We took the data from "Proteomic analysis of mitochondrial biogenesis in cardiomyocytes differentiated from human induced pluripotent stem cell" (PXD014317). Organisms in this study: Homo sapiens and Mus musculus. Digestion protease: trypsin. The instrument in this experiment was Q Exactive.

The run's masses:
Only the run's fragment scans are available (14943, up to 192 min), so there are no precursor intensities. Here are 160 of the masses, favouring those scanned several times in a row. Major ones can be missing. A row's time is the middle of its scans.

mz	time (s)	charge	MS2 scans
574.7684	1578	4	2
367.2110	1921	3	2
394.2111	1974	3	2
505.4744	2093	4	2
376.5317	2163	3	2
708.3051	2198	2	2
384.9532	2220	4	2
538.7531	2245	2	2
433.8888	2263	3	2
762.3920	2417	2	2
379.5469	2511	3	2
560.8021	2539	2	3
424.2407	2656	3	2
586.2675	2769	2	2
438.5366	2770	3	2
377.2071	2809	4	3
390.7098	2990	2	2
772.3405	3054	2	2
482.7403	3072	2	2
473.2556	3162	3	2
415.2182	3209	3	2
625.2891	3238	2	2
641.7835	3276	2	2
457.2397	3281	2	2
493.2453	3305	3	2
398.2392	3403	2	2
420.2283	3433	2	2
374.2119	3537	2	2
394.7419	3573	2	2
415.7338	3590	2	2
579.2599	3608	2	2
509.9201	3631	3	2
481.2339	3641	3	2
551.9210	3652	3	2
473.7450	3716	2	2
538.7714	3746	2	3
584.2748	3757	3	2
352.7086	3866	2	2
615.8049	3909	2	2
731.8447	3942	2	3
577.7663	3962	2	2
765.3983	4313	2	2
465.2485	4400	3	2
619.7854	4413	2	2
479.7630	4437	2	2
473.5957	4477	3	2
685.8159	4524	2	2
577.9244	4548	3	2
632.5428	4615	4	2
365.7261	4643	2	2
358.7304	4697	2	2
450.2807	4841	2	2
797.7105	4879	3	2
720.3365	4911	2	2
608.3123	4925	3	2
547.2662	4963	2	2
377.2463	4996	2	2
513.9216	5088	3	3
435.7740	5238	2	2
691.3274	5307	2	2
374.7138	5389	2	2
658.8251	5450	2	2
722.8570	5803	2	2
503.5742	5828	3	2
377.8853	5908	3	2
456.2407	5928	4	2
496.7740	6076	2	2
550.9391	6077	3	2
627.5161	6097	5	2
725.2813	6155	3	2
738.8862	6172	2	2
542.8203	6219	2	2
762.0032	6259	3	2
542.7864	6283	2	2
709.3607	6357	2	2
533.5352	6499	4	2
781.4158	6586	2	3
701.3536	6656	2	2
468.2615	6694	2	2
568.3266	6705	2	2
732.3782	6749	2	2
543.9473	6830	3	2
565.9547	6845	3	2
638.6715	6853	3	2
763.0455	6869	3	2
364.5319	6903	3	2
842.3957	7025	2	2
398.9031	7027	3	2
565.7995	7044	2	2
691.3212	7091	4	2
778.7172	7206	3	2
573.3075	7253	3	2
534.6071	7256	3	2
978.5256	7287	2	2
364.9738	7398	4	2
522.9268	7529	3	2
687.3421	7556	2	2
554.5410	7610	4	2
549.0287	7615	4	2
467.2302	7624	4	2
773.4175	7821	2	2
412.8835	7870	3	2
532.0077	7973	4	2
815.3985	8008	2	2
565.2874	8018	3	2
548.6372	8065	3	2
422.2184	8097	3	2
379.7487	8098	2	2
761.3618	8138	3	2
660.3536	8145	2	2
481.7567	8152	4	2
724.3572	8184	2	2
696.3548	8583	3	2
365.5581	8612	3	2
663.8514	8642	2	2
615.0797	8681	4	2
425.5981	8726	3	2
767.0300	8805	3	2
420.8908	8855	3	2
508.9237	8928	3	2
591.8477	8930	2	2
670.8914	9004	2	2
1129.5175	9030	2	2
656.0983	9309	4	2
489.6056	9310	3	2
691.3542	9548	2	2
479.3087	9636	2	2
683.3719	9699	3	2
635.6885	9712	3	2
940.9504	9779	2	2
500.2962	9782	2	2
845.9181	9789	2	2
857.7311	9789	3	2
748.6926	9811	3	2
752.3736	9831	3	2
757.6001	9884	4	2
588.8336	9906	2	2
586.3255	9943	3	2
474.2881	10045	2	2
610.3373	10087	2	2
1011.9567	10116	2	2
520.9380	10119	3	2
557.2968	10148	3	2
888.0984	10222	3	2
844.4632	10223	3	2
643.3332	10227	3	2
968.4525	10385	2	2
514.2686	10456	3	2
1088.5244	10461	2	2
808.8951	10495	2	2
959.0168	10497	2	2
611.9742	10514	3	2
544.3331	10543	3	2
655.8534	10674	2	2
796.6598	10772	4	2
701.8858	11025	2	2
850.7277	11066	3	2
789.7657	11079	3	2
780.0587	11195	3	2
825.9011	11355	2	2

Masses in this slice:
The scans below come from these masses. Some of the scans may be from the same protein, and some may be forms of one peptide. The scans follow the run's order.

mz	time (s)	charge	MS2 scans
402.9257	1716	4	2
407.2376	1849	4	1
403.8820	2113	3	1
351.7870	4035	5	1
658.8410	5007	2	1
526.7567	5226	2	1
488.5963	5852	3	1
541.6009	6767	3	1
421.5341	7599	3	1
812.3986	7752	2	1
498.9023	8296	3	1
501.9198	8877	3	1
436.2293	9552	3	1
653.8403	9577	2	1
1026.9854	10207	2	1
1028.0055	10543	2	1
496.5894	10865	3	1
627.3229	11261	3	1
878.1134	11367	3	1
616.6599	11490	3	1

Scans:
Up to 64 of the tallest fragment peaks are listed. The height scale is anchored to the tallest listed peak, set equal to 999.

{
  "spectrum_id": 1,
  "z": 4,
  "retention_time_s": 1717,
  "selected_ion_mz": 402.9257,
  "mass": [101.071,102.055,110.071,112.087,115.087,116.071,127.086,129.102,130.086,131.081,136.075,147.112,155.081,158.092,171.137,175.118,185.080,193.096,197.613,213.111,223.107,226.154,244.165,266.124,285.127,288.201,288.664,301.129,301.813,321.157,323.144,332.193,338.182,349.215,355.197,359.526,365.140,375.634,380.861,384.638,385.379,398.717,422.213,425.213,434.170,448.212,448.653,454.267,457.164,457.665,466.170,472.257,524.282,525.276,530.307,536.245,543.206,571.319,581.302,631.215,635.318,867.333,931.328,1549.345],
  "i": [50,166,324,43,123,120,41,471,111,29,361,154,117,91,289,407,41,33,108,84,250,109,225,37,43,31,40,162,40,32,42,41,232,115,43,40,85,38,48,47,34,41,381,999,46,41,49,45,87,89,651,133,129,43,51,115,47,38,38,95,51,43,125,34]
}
Putative peptide: YHGHSM(+15.99)SDPGVSYR - almost certain
From: Pyruvate dehydrogenase E1 component subunit alpha, somatic form, mitochondrial (Pdha1, P35486) (or a close relative)
Fragment ions: 110.071: immonium H; 112.087: immonium R-NH3; 127.086: internal-PG-CO; 136.075: immonium Y; 155.081: internal-PG; 158.092: y1-NH3; 175.118: y1; 213.111: y3++; 301.129: b2; 321.157: y2-NH3; 338.182: y2; 365.140: b6++; 425.213: y3; 457.164: b8-H2O++; 457.665: b8-H2O++ iso1; 466.170: b8++; 524.282: y4; 543.206: b10++; 581.302: y5; 867.333: b8-CH4SO; 931.328: b8

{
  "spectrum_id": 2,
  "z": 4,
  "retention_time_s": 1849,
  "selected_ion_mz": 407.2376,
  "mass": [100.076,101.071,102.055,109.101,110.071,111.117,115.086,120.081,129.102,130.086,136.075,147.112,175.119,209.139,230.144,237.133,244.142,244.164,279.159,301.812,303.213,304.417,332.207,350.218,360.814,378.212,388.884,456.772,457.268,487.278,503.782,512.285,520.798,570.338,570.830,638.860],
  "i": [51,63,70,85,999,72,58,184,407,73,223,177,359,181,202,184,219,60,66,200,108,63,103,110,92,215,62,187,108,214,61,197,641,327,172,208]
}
Putative peptide: HVLHVQLNRPEKR - almost certain
From: Delta(3,5)-Delta(2,4)-dienoyl-CoA isomerase, mitochondrial (Ech1, O35459)
Fragment ions: 101.071: immonium Q; 102.055: immonium E; 110.071: immonium H; 175.119: y1; 209.139: a2; 237.133: b2; 244.142: b4++; 303.213: y2; 332.207: b3-H2O; 350.218: b3; 456.772: y7++; 487.278: b4; 512.285: y4-NH3; 520.798: y8++; 570.338: y9++; 638.860: y10++

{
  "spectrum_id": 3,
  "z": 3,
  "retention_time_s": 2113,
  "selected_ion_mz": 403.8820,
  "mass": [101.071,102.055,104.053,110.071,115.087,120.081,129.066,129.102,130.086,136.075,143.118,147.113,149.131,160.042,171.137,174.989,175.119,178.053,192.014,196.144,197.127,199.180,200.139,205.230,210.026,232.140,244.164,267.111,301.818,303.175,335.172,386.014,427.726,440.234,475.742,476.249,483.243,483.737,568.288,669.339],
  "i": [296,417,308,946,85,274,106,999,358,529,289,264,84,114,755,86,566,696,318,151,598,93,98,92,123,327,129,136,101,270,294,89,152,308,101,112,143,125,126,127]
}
Putative peptide: QIEGLTQHQR - almost certain
From: Zinc finger protein 37 (Zfp37, P17141)
Fragment ions: 101.071: a1; 102.055: immonium E; 110.071: immonium H; 175.119: y1; 303.175: y2; 335.172: y5++; 440.234: y3; 475.742: y8-H2O++; 568.288: y4; 669.339: y5

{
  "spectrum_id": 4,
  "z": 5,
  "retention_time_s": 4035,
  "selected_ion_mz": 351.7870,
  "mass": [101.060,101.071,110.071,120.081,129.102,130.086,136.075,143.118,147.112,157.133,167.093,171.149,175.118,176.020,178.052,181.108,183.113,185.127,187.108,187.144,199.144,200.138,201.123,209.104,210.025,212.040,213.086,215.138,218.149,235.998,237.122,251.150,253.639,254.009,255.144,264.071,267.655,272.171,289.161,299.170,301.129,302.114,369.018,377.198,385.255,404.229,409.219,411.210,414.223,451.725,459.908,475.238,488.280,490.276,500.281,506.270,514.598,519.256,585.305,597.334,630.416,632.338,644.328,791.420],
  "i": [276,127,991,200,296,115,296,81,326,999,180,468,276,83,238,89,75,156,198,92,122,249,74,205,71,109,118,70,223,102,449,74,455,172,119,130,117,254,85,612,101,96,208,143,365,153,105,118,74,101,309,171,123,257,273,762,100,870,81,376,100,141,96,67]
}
Putative peptide: LTYHAHLQGHPDLPR - more likely than not; or ITYHAHLQGHPDLPR - less likely
From: Alpha-sarcoglycan (Sgca, P82350)
Fragment ions, assuming the first: 101.071: immonium Q; 110.071: immonium H; 136.075: immonium Y; 175.118: y1; 187.144: a2; 215.138: b2; 255.144: y2-NH3; 272.171: y2; 299.170: y5++; 385.255: y3; 414.223: y11+++; 451.725: y8-NH3++; 459.908: y12+++; 500.281: y4; 585.305: y10++; 597.334: y5; 791.420: y7

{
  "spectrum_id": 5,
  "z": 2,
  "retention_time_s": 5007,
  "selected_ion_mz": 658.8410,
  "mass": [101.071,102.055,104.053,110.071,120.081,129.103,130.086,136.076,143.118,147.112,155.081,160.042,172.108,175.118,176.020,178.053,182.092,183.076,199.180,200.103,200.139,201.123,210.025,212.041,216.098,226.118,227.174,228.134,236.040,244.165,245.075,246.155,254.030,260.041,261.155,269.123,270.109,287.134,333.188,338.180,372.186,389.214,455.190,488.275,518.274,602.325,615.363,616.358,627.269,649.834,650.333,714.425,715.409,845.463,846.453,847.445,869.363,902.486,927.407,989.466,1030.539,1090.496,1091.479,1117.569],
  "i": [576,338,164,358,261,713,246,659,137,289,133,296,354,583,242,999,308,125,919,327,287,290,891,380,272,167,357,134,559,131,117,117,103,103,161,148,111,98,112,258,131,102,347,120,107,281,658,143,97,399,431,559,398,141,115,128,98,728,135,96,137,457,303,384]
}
Putative peptide: QASQGMVGQLAAR - almost certain
From: RuvB-like 2 (Ruvbl2, Q9WTM5)
Fragment ions: 101.071: a1; 104.053: immonium M; 172.108: a2; 175.118: y1; 182.092: b2-H2O; 183.076: b2-NH3; 200.103: b2; 246.155: y2; 269.123: b3-H2O; 270.109: b3-NH3; 287.134: b3; 455.190: b5-NH3; 615.363: y6; 649.834: p-H2O++; 650.333: p-NH3++; 714.425: y7; 845.463: y8; 902.486: y9; 1030.539: y10; 1117.569: y11

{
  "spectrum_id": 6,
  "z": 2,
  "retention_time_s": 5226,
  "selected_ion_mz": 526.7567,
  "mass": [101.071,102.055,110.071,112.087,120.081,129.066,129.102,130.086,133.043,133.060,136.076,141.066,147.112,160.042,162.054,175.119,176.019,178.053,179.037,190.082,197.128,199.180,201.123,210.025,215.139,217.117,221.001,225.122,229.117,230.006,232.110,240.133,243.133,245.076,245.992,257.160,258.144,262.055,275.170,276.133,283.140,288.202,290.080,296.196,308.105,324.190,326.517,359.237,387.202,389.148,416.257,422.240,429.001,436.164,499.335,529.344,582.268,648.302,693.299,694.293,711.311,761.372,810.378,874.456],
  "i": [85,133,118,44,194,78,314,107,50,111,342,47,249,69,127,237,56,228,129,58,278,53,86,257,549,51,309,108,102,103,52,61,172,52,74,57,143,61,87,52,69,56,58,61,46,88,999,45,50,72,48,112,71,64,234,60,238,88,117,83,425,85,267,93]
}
Putative peptide: ELVEC(+57.02)FQK - almost certain
From: Delta(3,5)-Delta(2,4)-dienoyl-CoA isomerase, mitochondrial (Ech1, O35459)
Fragment ions: 101.071: immonium Q; 102.055: a1; 120.081: immonium F; 129.102: y1-H2O; 130.086: y1-NH3; 133.043: immonium C(cam); 147.112: y1; 215.139: a2; 225.122: b2-H2O; 243.133: b2; 257.160: y2-H2O; 258.144: y2-NH3; 275.170: y2; 324.190: b3-H2O; 389.148: internal-VEC(+57.02); 422.240: y3; 436.164: internal-C(+57.02)FQ; 582.268: y4; 693.299: y5-H2O; 711.311: y5; 810.378: y6

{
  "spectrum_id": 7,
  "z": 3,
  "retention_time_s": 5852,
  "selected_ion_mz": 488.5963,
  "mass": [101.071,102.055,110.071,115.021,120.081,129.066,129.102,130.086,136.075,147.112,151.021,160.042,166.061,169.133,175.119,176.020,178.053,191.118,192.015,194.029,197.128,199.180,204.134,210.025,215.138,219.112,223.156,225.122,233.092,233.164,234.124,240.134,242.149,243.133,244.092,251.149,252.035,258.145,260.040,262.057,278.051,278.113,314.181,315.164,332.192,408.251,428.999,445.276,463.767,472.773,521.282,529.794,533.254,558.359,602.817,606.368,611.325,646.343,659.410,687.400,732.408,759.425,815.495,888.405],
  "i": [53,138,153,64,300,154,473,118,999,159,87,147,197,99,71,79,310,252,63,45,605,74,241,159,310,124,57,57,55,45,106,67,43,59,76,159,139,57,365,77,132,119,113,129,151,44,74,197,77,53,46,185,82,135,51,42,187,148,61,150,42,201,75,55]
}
Putative peptide: EIYNEKELLQGK - almost certain
From: Eukaryotic translation initiation factor 3 subunit E (Eif3e, P60229)
Fragment ions: 101.071: immonium Q; 102.055: a1; 129.102: y1-H2O; 130.086: y1-NH3; 136.075: immonium Y; 147.112: y1; 204.134: y2; 215.138: a2; 225.122: b2-H2O; 243.133: b2; 314.181: y3-H2O; 315.164: y3-NH3; 332.192: y3; 408.251: y7++; 445.276: y4; 463.767: y8-H2O++; 472.773: y8++; 521.282: y9-NH3++; 529.794: y9++; 558.359: y5; 602.817: y10-NH3++; 611.325: y10++; 687.400: y6; 815.495: y7; 888.405: b7-H2O

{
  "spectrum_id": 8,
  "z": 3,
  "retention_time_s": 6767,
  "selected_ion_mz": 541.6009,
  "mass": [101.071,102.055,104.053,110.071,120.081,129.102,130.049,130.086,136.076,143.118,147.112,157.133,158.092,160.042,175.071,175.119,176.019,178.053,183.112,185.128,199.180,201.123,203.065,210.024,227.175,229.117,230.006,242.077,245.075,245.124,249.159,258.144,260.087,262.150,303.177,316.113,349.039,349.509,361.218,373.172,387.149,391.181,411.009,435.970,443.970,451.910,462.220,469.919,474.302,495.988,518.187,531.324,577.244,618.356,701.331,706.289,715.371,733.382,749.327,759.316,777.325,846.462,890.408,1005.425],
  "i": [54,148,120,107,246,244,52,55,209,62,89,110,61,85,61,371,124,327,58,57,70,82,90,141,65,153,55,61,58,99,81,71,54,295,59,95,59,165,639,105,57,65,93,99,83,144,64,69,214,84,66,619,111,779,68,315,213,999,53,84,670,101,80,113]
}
Putative peptide: KMMADEALDSGLVSR - almost certain
From: Delta(3,5)-Delta(2,4)-dienoyl-CoA isomerase, mitochondrial (Ech1, O35459)
Fragment ions: 102.055: immonium E; 104.053: immonium M; 157.133: internal-AL-CO; 158.092: y1-NH3; 175.071: internal-DS-CO; 175.119: y1; 185.128: internal-AL; 201.123: internal-LD-CO; 203.065: internal-DS; 229.117: internal-LD; 242.077: internal-DSG-H2O; 245.075: internal-DE; 245.124: y2-NH3; 258.144: internal-SGL; 260.087: internal-DSG; 262.150: y2; 316.113: internal-ADE; 361.218: y3; 373.172: b3-H2O; 387.149: internal-ADEA; 391.181: b3; 462.220: b4; 474.302: y4; 531.324: y5; 577.244: b5; 618.356: y6; 706.289: b6; 715.371: y7-H2O; 733.382: y7; 749.327: a7; 759.316: b7-H2O; 777.325: b7; 846.462: y8; 890.408: b8; 1005.425: b9

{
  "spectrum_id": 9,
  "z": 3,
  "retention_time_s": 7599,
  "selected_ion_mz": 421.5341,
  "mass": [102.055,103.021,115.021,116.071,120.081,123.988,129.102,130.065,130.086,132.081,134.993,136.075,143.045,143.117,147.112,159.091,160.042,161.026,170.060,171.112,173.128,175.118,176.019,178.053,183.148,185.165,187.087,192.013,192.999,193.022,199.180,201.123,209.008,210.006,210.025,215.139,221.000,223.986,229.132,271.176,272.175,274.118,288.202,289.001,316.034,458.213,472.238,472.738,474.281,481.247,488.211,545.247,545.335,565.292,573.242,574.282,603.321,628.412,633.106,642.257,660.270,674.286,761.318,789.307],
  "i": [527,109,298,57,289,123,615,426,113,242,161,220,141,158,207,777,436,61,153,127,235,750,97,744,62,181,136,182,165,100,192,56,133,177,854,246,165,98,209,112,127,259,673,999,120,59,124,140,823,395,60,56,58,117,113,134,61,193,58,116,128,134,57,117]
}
Putative peptide: DWRDSEWIR - almost certain
From: CD151 antigen (CD151, P48509, Homo sapiens)
Fragment ions: 102.055: immonium E; 159.091: immonium W; 175.118: y1; 229.132: y3-NH3++; 271.176: y2-NH3; 274.118: a2; 288.202: y2; 458.213: b3; 472.238: y7-H2O++; 472.738: y7-NH3++; 474.281: y3; 481.247: y7++; 488.211: internal-RDSE; 545.247: a4; 573.242: b4; 574.282: y8++; 603.321: y4; 642.257: b5-H2O; 660.270: b5; 761.318: a6; 789.307: b6

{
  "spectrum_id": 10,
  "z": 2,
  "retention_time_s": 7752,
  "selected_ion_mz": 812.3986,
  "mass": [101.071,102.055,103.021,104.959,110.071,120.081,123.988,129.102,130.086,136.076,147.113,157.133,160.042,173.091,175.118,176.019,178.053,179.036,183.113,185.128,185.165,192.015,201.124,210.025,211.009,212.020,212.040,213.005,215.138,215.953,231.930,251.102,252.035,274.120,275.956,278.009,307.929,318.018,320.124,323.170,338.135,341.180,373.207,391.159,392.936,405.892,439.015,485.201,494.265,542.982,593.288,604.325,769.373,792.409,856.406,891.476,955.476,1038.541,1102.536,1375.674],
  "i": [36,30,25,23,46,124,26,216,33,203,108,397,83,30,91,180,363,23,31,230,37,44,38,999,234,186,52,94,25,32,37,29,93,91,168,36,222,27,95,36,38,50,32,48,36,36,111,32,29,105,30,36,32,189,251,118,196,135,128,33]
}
Putative peptide: AISSYFVSTM(+15.99)SSSIK - highly likely
From: Core histone macro-H2A.1 (MACROH2A1, O75367, Homo sapiens)
Fragment ions: 120.081: immonium F; 129.102: y1-H2O; 130.086: y1-NH3; 136.076: immonium Y; 147.113: y1; 157.133: a2; 185.128: b2; 320.124: internal-SSY-H2O; 338.135: internal-SSY; 341.180: b4-H2O; 485.201: internal-SSYF; 604.325: y6-CH4SO; 769.373: y7; 792.409: y8-CH4SO; 856.406: y8; 891.476: y9-CH4SO; 955.476: y9; 1038.541: y10-CH4SO; 1102.536: y10; 1375.674: y13-CH4SO

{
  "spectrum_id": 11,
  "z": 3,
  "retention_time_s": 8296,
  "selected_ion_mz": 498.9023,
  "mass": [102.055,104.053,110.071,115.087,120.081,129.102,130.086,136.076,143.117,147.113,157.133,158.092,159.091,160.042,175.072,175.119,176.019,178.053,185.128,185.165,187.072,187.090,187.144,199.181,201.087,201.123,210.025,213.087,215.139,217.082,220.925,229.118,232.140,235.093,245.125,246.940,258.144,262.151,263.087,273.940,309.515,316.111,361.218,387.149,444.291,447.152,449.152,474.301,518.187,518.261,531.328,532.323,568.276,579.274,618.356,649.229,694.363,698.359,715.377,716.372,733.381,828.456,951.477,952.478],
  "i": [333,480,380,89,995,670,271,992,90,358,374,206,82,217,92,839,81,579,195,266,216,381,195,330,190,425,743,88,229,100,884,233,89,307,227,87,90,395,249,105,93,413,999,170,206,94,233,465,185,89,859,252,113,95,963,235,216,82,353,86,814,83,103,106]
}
Compared with scan 8, the neutral mass is about 128.10 Da lighter. The peaks in common include scan 8's y1, y2, y3, y4, y5, y6 and y7. Shifted by that mass: that scan's b3 to 263.087 (b2 here), b5 to 449.152 (b4 here), b7 to 649.229 (b6 here).
Putative peptide: MMADEALDSGLVSR - almost certain
From: Delta(3,5)-Delta(2,4)-dienoyl-CoA isomerase, mitochondrial (Ech1, O35459)
Fragment ions: 102.055: immonium E; 104.053: immonium M; 158.092: y1-NH3; 175.119: y1; 235.093: a2; 245.125: y2-NH3; 258.144: internal-SGL; 262.151: y2; 263.087: b2; 316.111: b3-H2O; 361.218: y3; 387.149: internal-ADEA; 447.152: internal-MADE; 449.152: b4; 474.301: y4; 531.328: y5; 618.356: y6; 649.229: b6; 715.377: y7-H2O; 733.381: y7; 828.456: y8-H2O

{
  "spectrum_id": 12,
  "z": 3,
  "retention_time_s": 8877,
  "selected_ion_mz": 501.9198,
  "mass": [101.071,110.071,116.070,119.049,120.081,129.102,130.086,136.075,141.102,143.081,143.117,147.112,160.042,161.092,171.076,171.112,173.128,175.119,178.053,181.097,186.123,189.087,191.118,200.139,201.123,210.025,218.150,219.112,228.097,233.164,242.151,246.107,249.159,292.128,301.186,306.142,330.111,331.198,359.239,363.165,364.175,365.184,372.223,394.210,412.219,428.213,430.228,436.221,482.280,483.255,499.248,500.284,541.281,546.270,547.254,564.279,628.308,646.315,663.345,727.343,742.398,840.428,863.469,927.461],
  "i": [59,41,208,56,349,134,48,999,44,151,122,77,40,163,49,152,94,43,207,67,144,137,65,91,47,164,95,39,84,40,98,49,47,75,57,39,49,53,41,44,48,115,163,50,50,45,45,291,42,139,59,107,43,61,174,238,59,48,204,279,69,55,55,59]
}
Putative peptide: STGLAFSLYQAM(+15.99)AK - almost certain
From: Serpin H1 (Serpinh1, P19324)
Fragment ions: 101.071: immonium Q; 120.081: immonium F; 129.102: y1-H2O; 130.086: y1-NH3; 136.075: immonium Y; 143.117: internal-GL-CO; 147.112: y1; 161.092: a2; 171.076: b2-H2O; 171.112: internal-GL; 189.087: b2; 191.118: internal-AF-CO; 200.139: y2-H2O; 201.123: y2-NH3; 218.150: y2; 219.112: internal-AF; 228.097: b3-H2O; 242.151: internal-GLA; 246.107: b3; 292.128: internal-YQ; 301.186: y3-CH4SO; 306.142: internal-AFS; 363.165: internal-YQA; 364.175: y6++; 365.184: y3; 372.223: y4-CH4SO; 412.219: b5-H2O; 430.228: b5; 436.221: y4; 500.284: y5-CH4SO; 547.254: y5-NH3; 564.279: y5; 646.315: b7-H2O; 663.345: y6-CH4SO; 727.343: y6; 840.428: y7; 927.461: y8

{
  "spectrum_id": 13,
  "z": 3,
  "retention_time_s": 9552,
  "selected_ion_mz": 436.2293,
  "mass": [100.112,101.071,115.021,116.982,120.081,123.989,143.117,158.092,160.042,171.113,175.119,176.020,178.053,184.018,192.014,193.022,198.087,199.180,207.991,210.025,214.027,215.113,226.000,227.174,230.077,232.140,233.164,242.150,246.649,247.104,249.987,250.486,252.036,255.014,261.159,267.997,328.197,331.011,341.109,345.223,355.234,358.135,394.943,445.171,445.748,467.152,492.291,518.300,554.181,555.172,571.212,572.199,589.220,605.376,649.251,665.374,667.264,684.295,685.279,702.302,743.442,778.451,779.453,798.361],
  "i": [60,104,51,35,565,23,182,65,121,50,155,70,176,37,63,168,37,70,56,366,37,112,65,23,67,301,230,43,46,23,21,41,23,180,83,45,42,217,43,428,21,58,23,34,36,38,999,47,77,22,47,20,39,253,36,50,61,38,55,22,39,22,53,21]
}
Putative peptide: DNQSGSLLFIGR - almost certain
From: Serpin H1 (Serpinh1, P19324)
Fragment ions: 101.071: immonium Q; 120.081: immonium F; 143.117: internal-IG-CO; 158.092: y1-NH3; 171.113: internal-IG; 175.119: y1; 199.180: internal-LL-CO; 215.113: y2-NH3; 227.174: internal-LL; 230.077: b2; 232.140: y2; 233.164: internal-LF-CO; 246.649: y4++; 261.159: internal-LF; 328.197: y3-NH3; 341.109: b3-NH3; 345.223: y3; 358.135: b3; 445.171: b4; 492.291: y4; 571.212: b6-H2O; 572.199: b6-NH3; 589.220: b6; 605.376: y5; 684.295: b7-H2O; 685.279: b7-NH3; 702.302: b7; 798.361: b8-NH3

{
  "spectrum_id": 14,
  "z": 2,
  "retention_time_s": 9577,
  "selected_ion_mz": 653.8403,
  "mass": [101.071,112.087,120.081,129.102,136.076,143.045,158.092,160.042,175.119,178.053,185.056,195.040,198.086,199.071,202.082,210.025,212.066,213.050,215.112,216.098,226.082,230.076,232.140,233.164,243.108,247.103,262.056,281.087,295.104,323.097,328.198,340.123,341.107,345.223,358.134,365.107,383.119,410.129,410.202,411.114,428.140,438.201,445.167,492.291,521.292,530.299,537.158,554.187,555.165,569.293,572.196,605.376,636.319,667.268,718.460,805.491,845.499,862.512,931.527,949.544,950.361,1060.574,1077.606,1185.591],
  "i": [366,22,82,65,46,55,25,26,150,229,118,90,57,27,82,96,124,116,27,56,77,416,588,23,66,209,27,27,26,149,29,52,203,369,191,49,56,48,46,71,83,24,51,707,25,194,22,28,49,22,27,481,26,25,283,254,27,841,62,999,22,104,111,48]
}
The same neutral mass as scan 13, in a different charge state and at about the same time. Recurring here: scan 13's b2, b3, b4, y1, y2, y3, y4 and y5.
Putative peptide: DNQSGSLLFIGR - almost certain
From: Serpin H1 (Serpinh1, P19324)
Fragment ions: 101.071: immonium Q; 112.087: immonium R-NH3; 120.081: immonium F; 158.092: y1-NH3; 175.119: y1; 198.086: internal-QS-H2O; 202.082: a2; 212.066: b2-H2O; 213.050: b2-NH3; 215.112: y2-NH3; 216.098: internal-QS; 230.076: b2; 232.140: y2; 243.108: internal-NQ; 328.198: y3-NH3; 340.123: b3-H2O; 341.107: b3-NH3; 345.223: y3; 358.134: b3; 428.140: b4-NH3; 445.167: b4; 492.291: y4; 530.299: y10-H2O++; 572.196: b6-NH3; 605.376: y5; 718.460: y6; 805.491: y7; 862.512: y8; 931.527: y9-H2O; 949.544: y9; 1060.574: y10-NH3; 1077.606: y10

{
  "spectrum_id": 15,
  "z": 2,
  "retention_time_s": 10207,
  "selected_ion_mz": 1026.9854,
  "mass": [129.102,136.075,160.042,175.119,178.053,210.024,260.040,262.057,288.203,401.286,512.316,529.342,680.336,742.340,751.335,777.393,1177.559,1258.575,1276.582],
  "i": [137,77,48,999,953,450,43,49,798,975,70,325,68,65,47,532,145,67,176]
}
Putative peptide: YRVPFYM(+15.99)STDC(+57.02)ESILR - highly likely
From: MAP/microtubule affinity-regulating kinase 4 (Mark4, Q8CIP4)
Fragment ions: 136.075: immonium Y; 175.119: y1; 288.203: y2; 401.286: y3; 777.393: y6; 1276.582: b10

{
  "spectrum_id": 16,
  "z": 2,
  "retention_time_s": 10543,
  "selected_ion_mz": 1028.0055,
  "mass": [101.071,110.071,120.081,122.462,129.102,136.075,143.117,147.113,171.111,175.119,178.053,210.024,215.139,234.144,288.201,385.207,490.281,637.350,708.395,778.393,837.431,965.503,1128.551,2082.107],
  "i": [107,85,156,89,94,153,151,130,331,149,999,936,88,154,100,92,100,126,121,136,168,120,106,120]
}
Putative peptide: AIQQM(+15.99)LFQNQEFSWLR - highly likely
From: Sodium-coupled neutral amino acid transporter 3 (Slc38a3, Q9DCP2)
Fragment ions: 101.071: immonium Q; 120.081: immonium F; 175.119: y1; 288.201: y2; 708.395: y5; 837.431: y6; 965.503: y7

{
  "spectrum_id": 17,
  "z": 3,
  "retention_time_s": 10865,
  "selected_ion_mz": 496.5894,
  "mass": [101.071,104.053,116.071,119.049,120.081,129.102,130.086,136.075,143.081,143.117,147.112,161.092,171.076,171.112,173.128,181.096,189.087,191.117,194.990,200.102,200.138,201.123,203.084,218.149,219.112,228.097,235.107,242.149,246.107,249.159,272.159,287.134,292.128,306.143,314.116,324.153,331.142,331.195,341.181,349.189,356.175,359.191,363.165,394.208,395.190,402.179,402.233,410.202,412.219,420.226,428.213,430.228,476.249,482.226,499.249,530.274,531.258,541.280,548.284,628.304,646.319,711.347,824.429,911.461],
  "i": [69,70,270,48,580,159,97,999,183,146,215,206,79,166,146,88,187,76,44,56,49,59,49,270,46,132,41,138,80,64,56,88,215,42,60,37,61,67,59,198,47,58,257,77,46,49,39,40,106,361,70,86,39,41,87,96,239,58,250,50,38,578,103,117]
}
Against scan 12, the neutral mass is about 15.99 Da lighter. Shared peaks include that scan's b2, b3, b5, y1 and y2. Shifted by that mass, divided by the ion's charge: scan 12's y3 to 349.189, y4 to 420.226, y5 to 548.284, y6 to 711.347, y6++ to 356.175.
Putative peptide: STGLAFSLYQAMAK - almost certain
From: Serpin H1 (Serpinh1, P19324)
Fragment ions: 101.071: immonium Q; 104.053: immonium M; 120.081: immonium F; 129.102: y1-H2O; 130.086: y1-NH3; 136.075: immonium Y; 143.117: internal-GL-CO; 147.112: y1; 161.092: a2; 171.076: b2-H2O; 171.112: internal-GL; 189.087: b2; 191.117: internal-AF-CO; 200.102: internal-QA; 200.138: y2-H2O; 201.123: y2-NH3; 203.084: internal-AM; 218.149: y2; 219.112: internal-AF; 228.097: b3-H2O; 235.107: internal-FS; 242.149: internal-GLA; 246.107: b3; 272.159: internal-TGL; 292.128: internal-YQ; 306.143: internal-AFS; 331.142: internal-QAM; 331.195: a4; 341.181: b4-H2O; 349.189: y3; 356.175: y6++; 359.191: b4; 363.165: internal-YQA; 402.179: internal-QAMA; 402.233: a5; 412.219: b5-H2O; 420.226: y4; 430.228: b5; 476.249: internal-LYQA; 531.258: y5-NH3; 548.284: y5; 646.319: b7-H2O; 711.347: y6; 824.429: y7; 911.461: y8

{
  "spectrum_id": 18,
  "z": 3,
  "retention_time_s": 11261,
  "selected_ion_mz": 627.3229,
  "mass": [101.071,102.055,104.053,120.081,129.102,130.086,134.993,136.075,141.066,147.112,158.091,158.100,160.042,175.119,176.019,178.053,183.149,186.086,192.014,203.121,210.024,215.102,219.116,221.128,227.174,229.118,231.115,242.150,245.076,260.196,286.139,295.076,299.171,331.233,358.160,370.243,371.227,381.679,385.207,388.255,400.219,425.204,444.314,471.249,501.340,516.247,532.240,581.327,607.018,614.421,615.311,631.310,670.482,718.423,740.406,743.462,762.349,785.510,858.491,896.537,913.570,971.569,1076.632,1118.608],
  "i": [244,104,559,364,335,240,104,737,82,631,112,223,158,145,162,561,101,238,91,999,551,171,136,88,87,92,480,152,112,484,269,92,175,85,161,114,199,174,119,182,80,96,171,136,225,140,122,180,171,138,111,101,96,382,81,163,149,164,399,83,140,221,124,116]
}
Putative peptide: MVVDAVM(+15.99)M(+15.99)LDELLQLK - almost certain
From: T-complex protein 1 subunit eta (Cct7, P80313)
Fragment ions: 101.071: immonium Q; 102.055: immonium E; 104.053: immonium M; 129.102: y1-H2O; 130.086: y1-NH3; 147.112: y1; 203.121: a2; 231.115: b2; 260.196: y2; 286.139: internal-VDA; 358.160: internal-LDE; 370.243: y3-H2O; 371.227: y3-NH3; 385.207: internal-VVDA; 388.255: y3; 501.340: y4; 516.247: b5; 614.421: y5; 615.311: b6; 743.462: y6; 762.349: b7; 858.491: y7; 971.569: y8; 1118.608: y9

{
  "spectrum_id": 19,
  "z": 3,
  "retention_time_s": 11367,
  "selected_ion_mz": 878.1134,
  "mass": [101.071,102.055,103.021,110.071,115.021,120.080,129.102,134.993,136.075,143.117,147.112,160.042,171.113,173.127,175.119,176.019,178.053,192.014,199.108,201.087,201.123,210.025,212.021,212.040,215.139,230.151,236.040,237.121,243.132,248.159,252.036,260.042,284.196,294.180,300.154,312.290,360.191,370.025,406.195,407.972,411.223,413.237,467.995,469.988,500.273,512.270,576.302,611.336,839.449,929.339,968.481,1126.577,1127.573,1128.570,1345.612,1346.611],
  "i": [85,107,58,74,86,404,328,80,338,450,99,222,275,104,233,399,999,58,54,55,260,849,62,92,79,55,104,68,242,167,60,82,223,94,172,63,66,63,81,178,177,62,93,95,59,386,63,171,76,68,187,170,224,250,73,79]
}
Putative peptide: GILEYLTVAEVVETM(+15.99)EDLVTYTK - almost certain
From: Vinculin (Vcl, Q64727)
Fragment ions: 102.055: immonium E; 129.102: y1-H2O; 136.075: immonium Y; 143.117: a2; 147.112: y1; 171.113: b2; 230.151: y2-H2O; 248.159: y2; 284.196: b3; 300.154: internal-VAE; 406.195: internal-LEY; 411.223: y3; 413.237: b4; 512.270: y4; 576.302: b5; 611.336: y5; 839.449: y7; 968.481: y8; 1345.612: y11; 1346.611: y11 iso1

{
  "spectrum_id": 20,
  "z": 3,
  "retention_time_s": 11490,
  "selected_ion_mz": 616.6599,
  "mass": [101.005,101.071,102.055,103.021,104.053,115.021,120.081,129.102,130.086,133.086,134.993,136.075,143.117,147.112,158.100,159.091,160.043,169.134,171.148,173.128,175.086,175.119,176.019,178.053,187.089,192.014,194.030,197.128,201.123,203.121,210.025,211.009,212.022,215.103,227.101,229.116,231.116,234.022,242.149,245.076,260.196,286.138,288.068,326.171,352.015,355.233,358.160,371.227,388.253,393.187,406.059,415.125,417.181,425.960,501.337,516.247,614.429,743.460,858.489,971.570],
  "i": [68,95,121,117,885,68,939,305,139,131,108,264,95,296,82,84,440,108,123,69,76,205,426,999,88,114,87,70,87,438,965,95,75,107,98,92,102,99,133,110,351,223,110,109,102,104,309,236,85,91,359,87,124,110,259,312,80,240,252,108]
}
Compared with scan 18, the neutral mass is about 31.99 Da lighter. Recurring here: that scan's y1, y2, y3, y4, y5, y6, y7 and y8.
Putative peptide: MVVDAVMMLDELLQLK - almost certain
From: T-complex protein 1 subunit eta (Cct7, P80313)
Fragment ions: 101.071: immonium Q; 102.055: immonium E; 104.053: immonium M; 129.102: y1-H2O; 130.086: y1-NH3; 147.112: y1; 203.121: a2; 231.116: b2; 260.196: y2; 286.138: internal-VDA; 355.233: internal-LLQ; 358.160: internal-LDE; 371.227: y3-NH3; 388.253: y3; 417.181: internal-DAVM; 501.337: y4; 516.247: b5; 614.429: y5; 743.460: y6; 858.489: y7; 971.570: y8

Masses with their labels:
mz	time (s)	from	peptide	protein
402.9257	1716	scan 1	YHGHSM(+15.99)SDPGVSYR	Pdha1 (or a close relative)
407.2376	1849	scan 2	HVLHVQLNRPEKR	Ech1
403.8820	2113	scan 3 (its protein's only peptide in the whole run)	QIEGLTQHQR	Zfp37 (rests on one peptide)
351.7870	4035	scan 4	LTYHAHLQGHPDLPR (I or L uncertain)	Sgca
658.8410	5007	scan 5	QASQGMVGQLAAR	Ruvbl2
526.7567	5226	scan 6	ELVEC(+57.02)FQK	Ech1
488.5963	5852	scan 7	EIYNEKELLQGK	Eif3e
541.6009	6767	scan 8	KMMADEALDSGLVSR	Ech1
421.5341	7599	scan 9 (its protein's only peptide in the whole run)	DWRDSEWIR	CD151 (rests on one peptide)
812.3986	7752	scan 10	AISSYFVSTM(+15.99)SSSIK	MACROH2A1
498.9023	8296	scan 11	MMADEALDSGLVSR	Ech1
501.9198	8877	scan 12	STGLAFSLYQAM(+15.99)AK	Serpinh1
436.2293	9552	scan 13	DNQSGSLLFIGR	Serpinh1
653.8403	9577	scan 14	DNQSGSLLFIGR	Serpinh1
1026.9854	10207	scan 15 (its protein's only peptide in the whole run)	YRVPFYM(+15.99)STDC(+57.02)ESILR	Mark4 (rests on one peptide)
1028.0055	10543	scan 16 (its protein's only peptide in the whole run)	AIQQM(+15.99)LFQNQEFSWLR	Slc38a3 (rests on one peptide)
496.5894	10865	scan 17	STGLAFSLYQAMAK	Serpinh1
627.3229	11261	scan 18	MVVDAVM(+15.99)M(+15.99)LDELLQLK	Cct7
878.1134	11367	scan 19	GILEYLTVAEVVETM(+15.99)EDLVTYTK	Vcl
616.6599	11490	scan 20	MVVDAVMMLDELLQLK	Cct7

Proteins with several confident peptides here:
- Scans 2, 6, 8 and 11: 4 peptides of Delta(3,5)-Delta(2,4)-dienoyl-CoA isomerase, mitochondrial (Ech1, O35459). These scans cover residues 65-77, 87-94 and 230-244 of its 327 residues.
- Scans 12, 13, 14 and 17: 2 peptides of Serpin H1 (Serpinh1, P19324). These scans cover residues 46-59 and 393-404 of its 417 residues.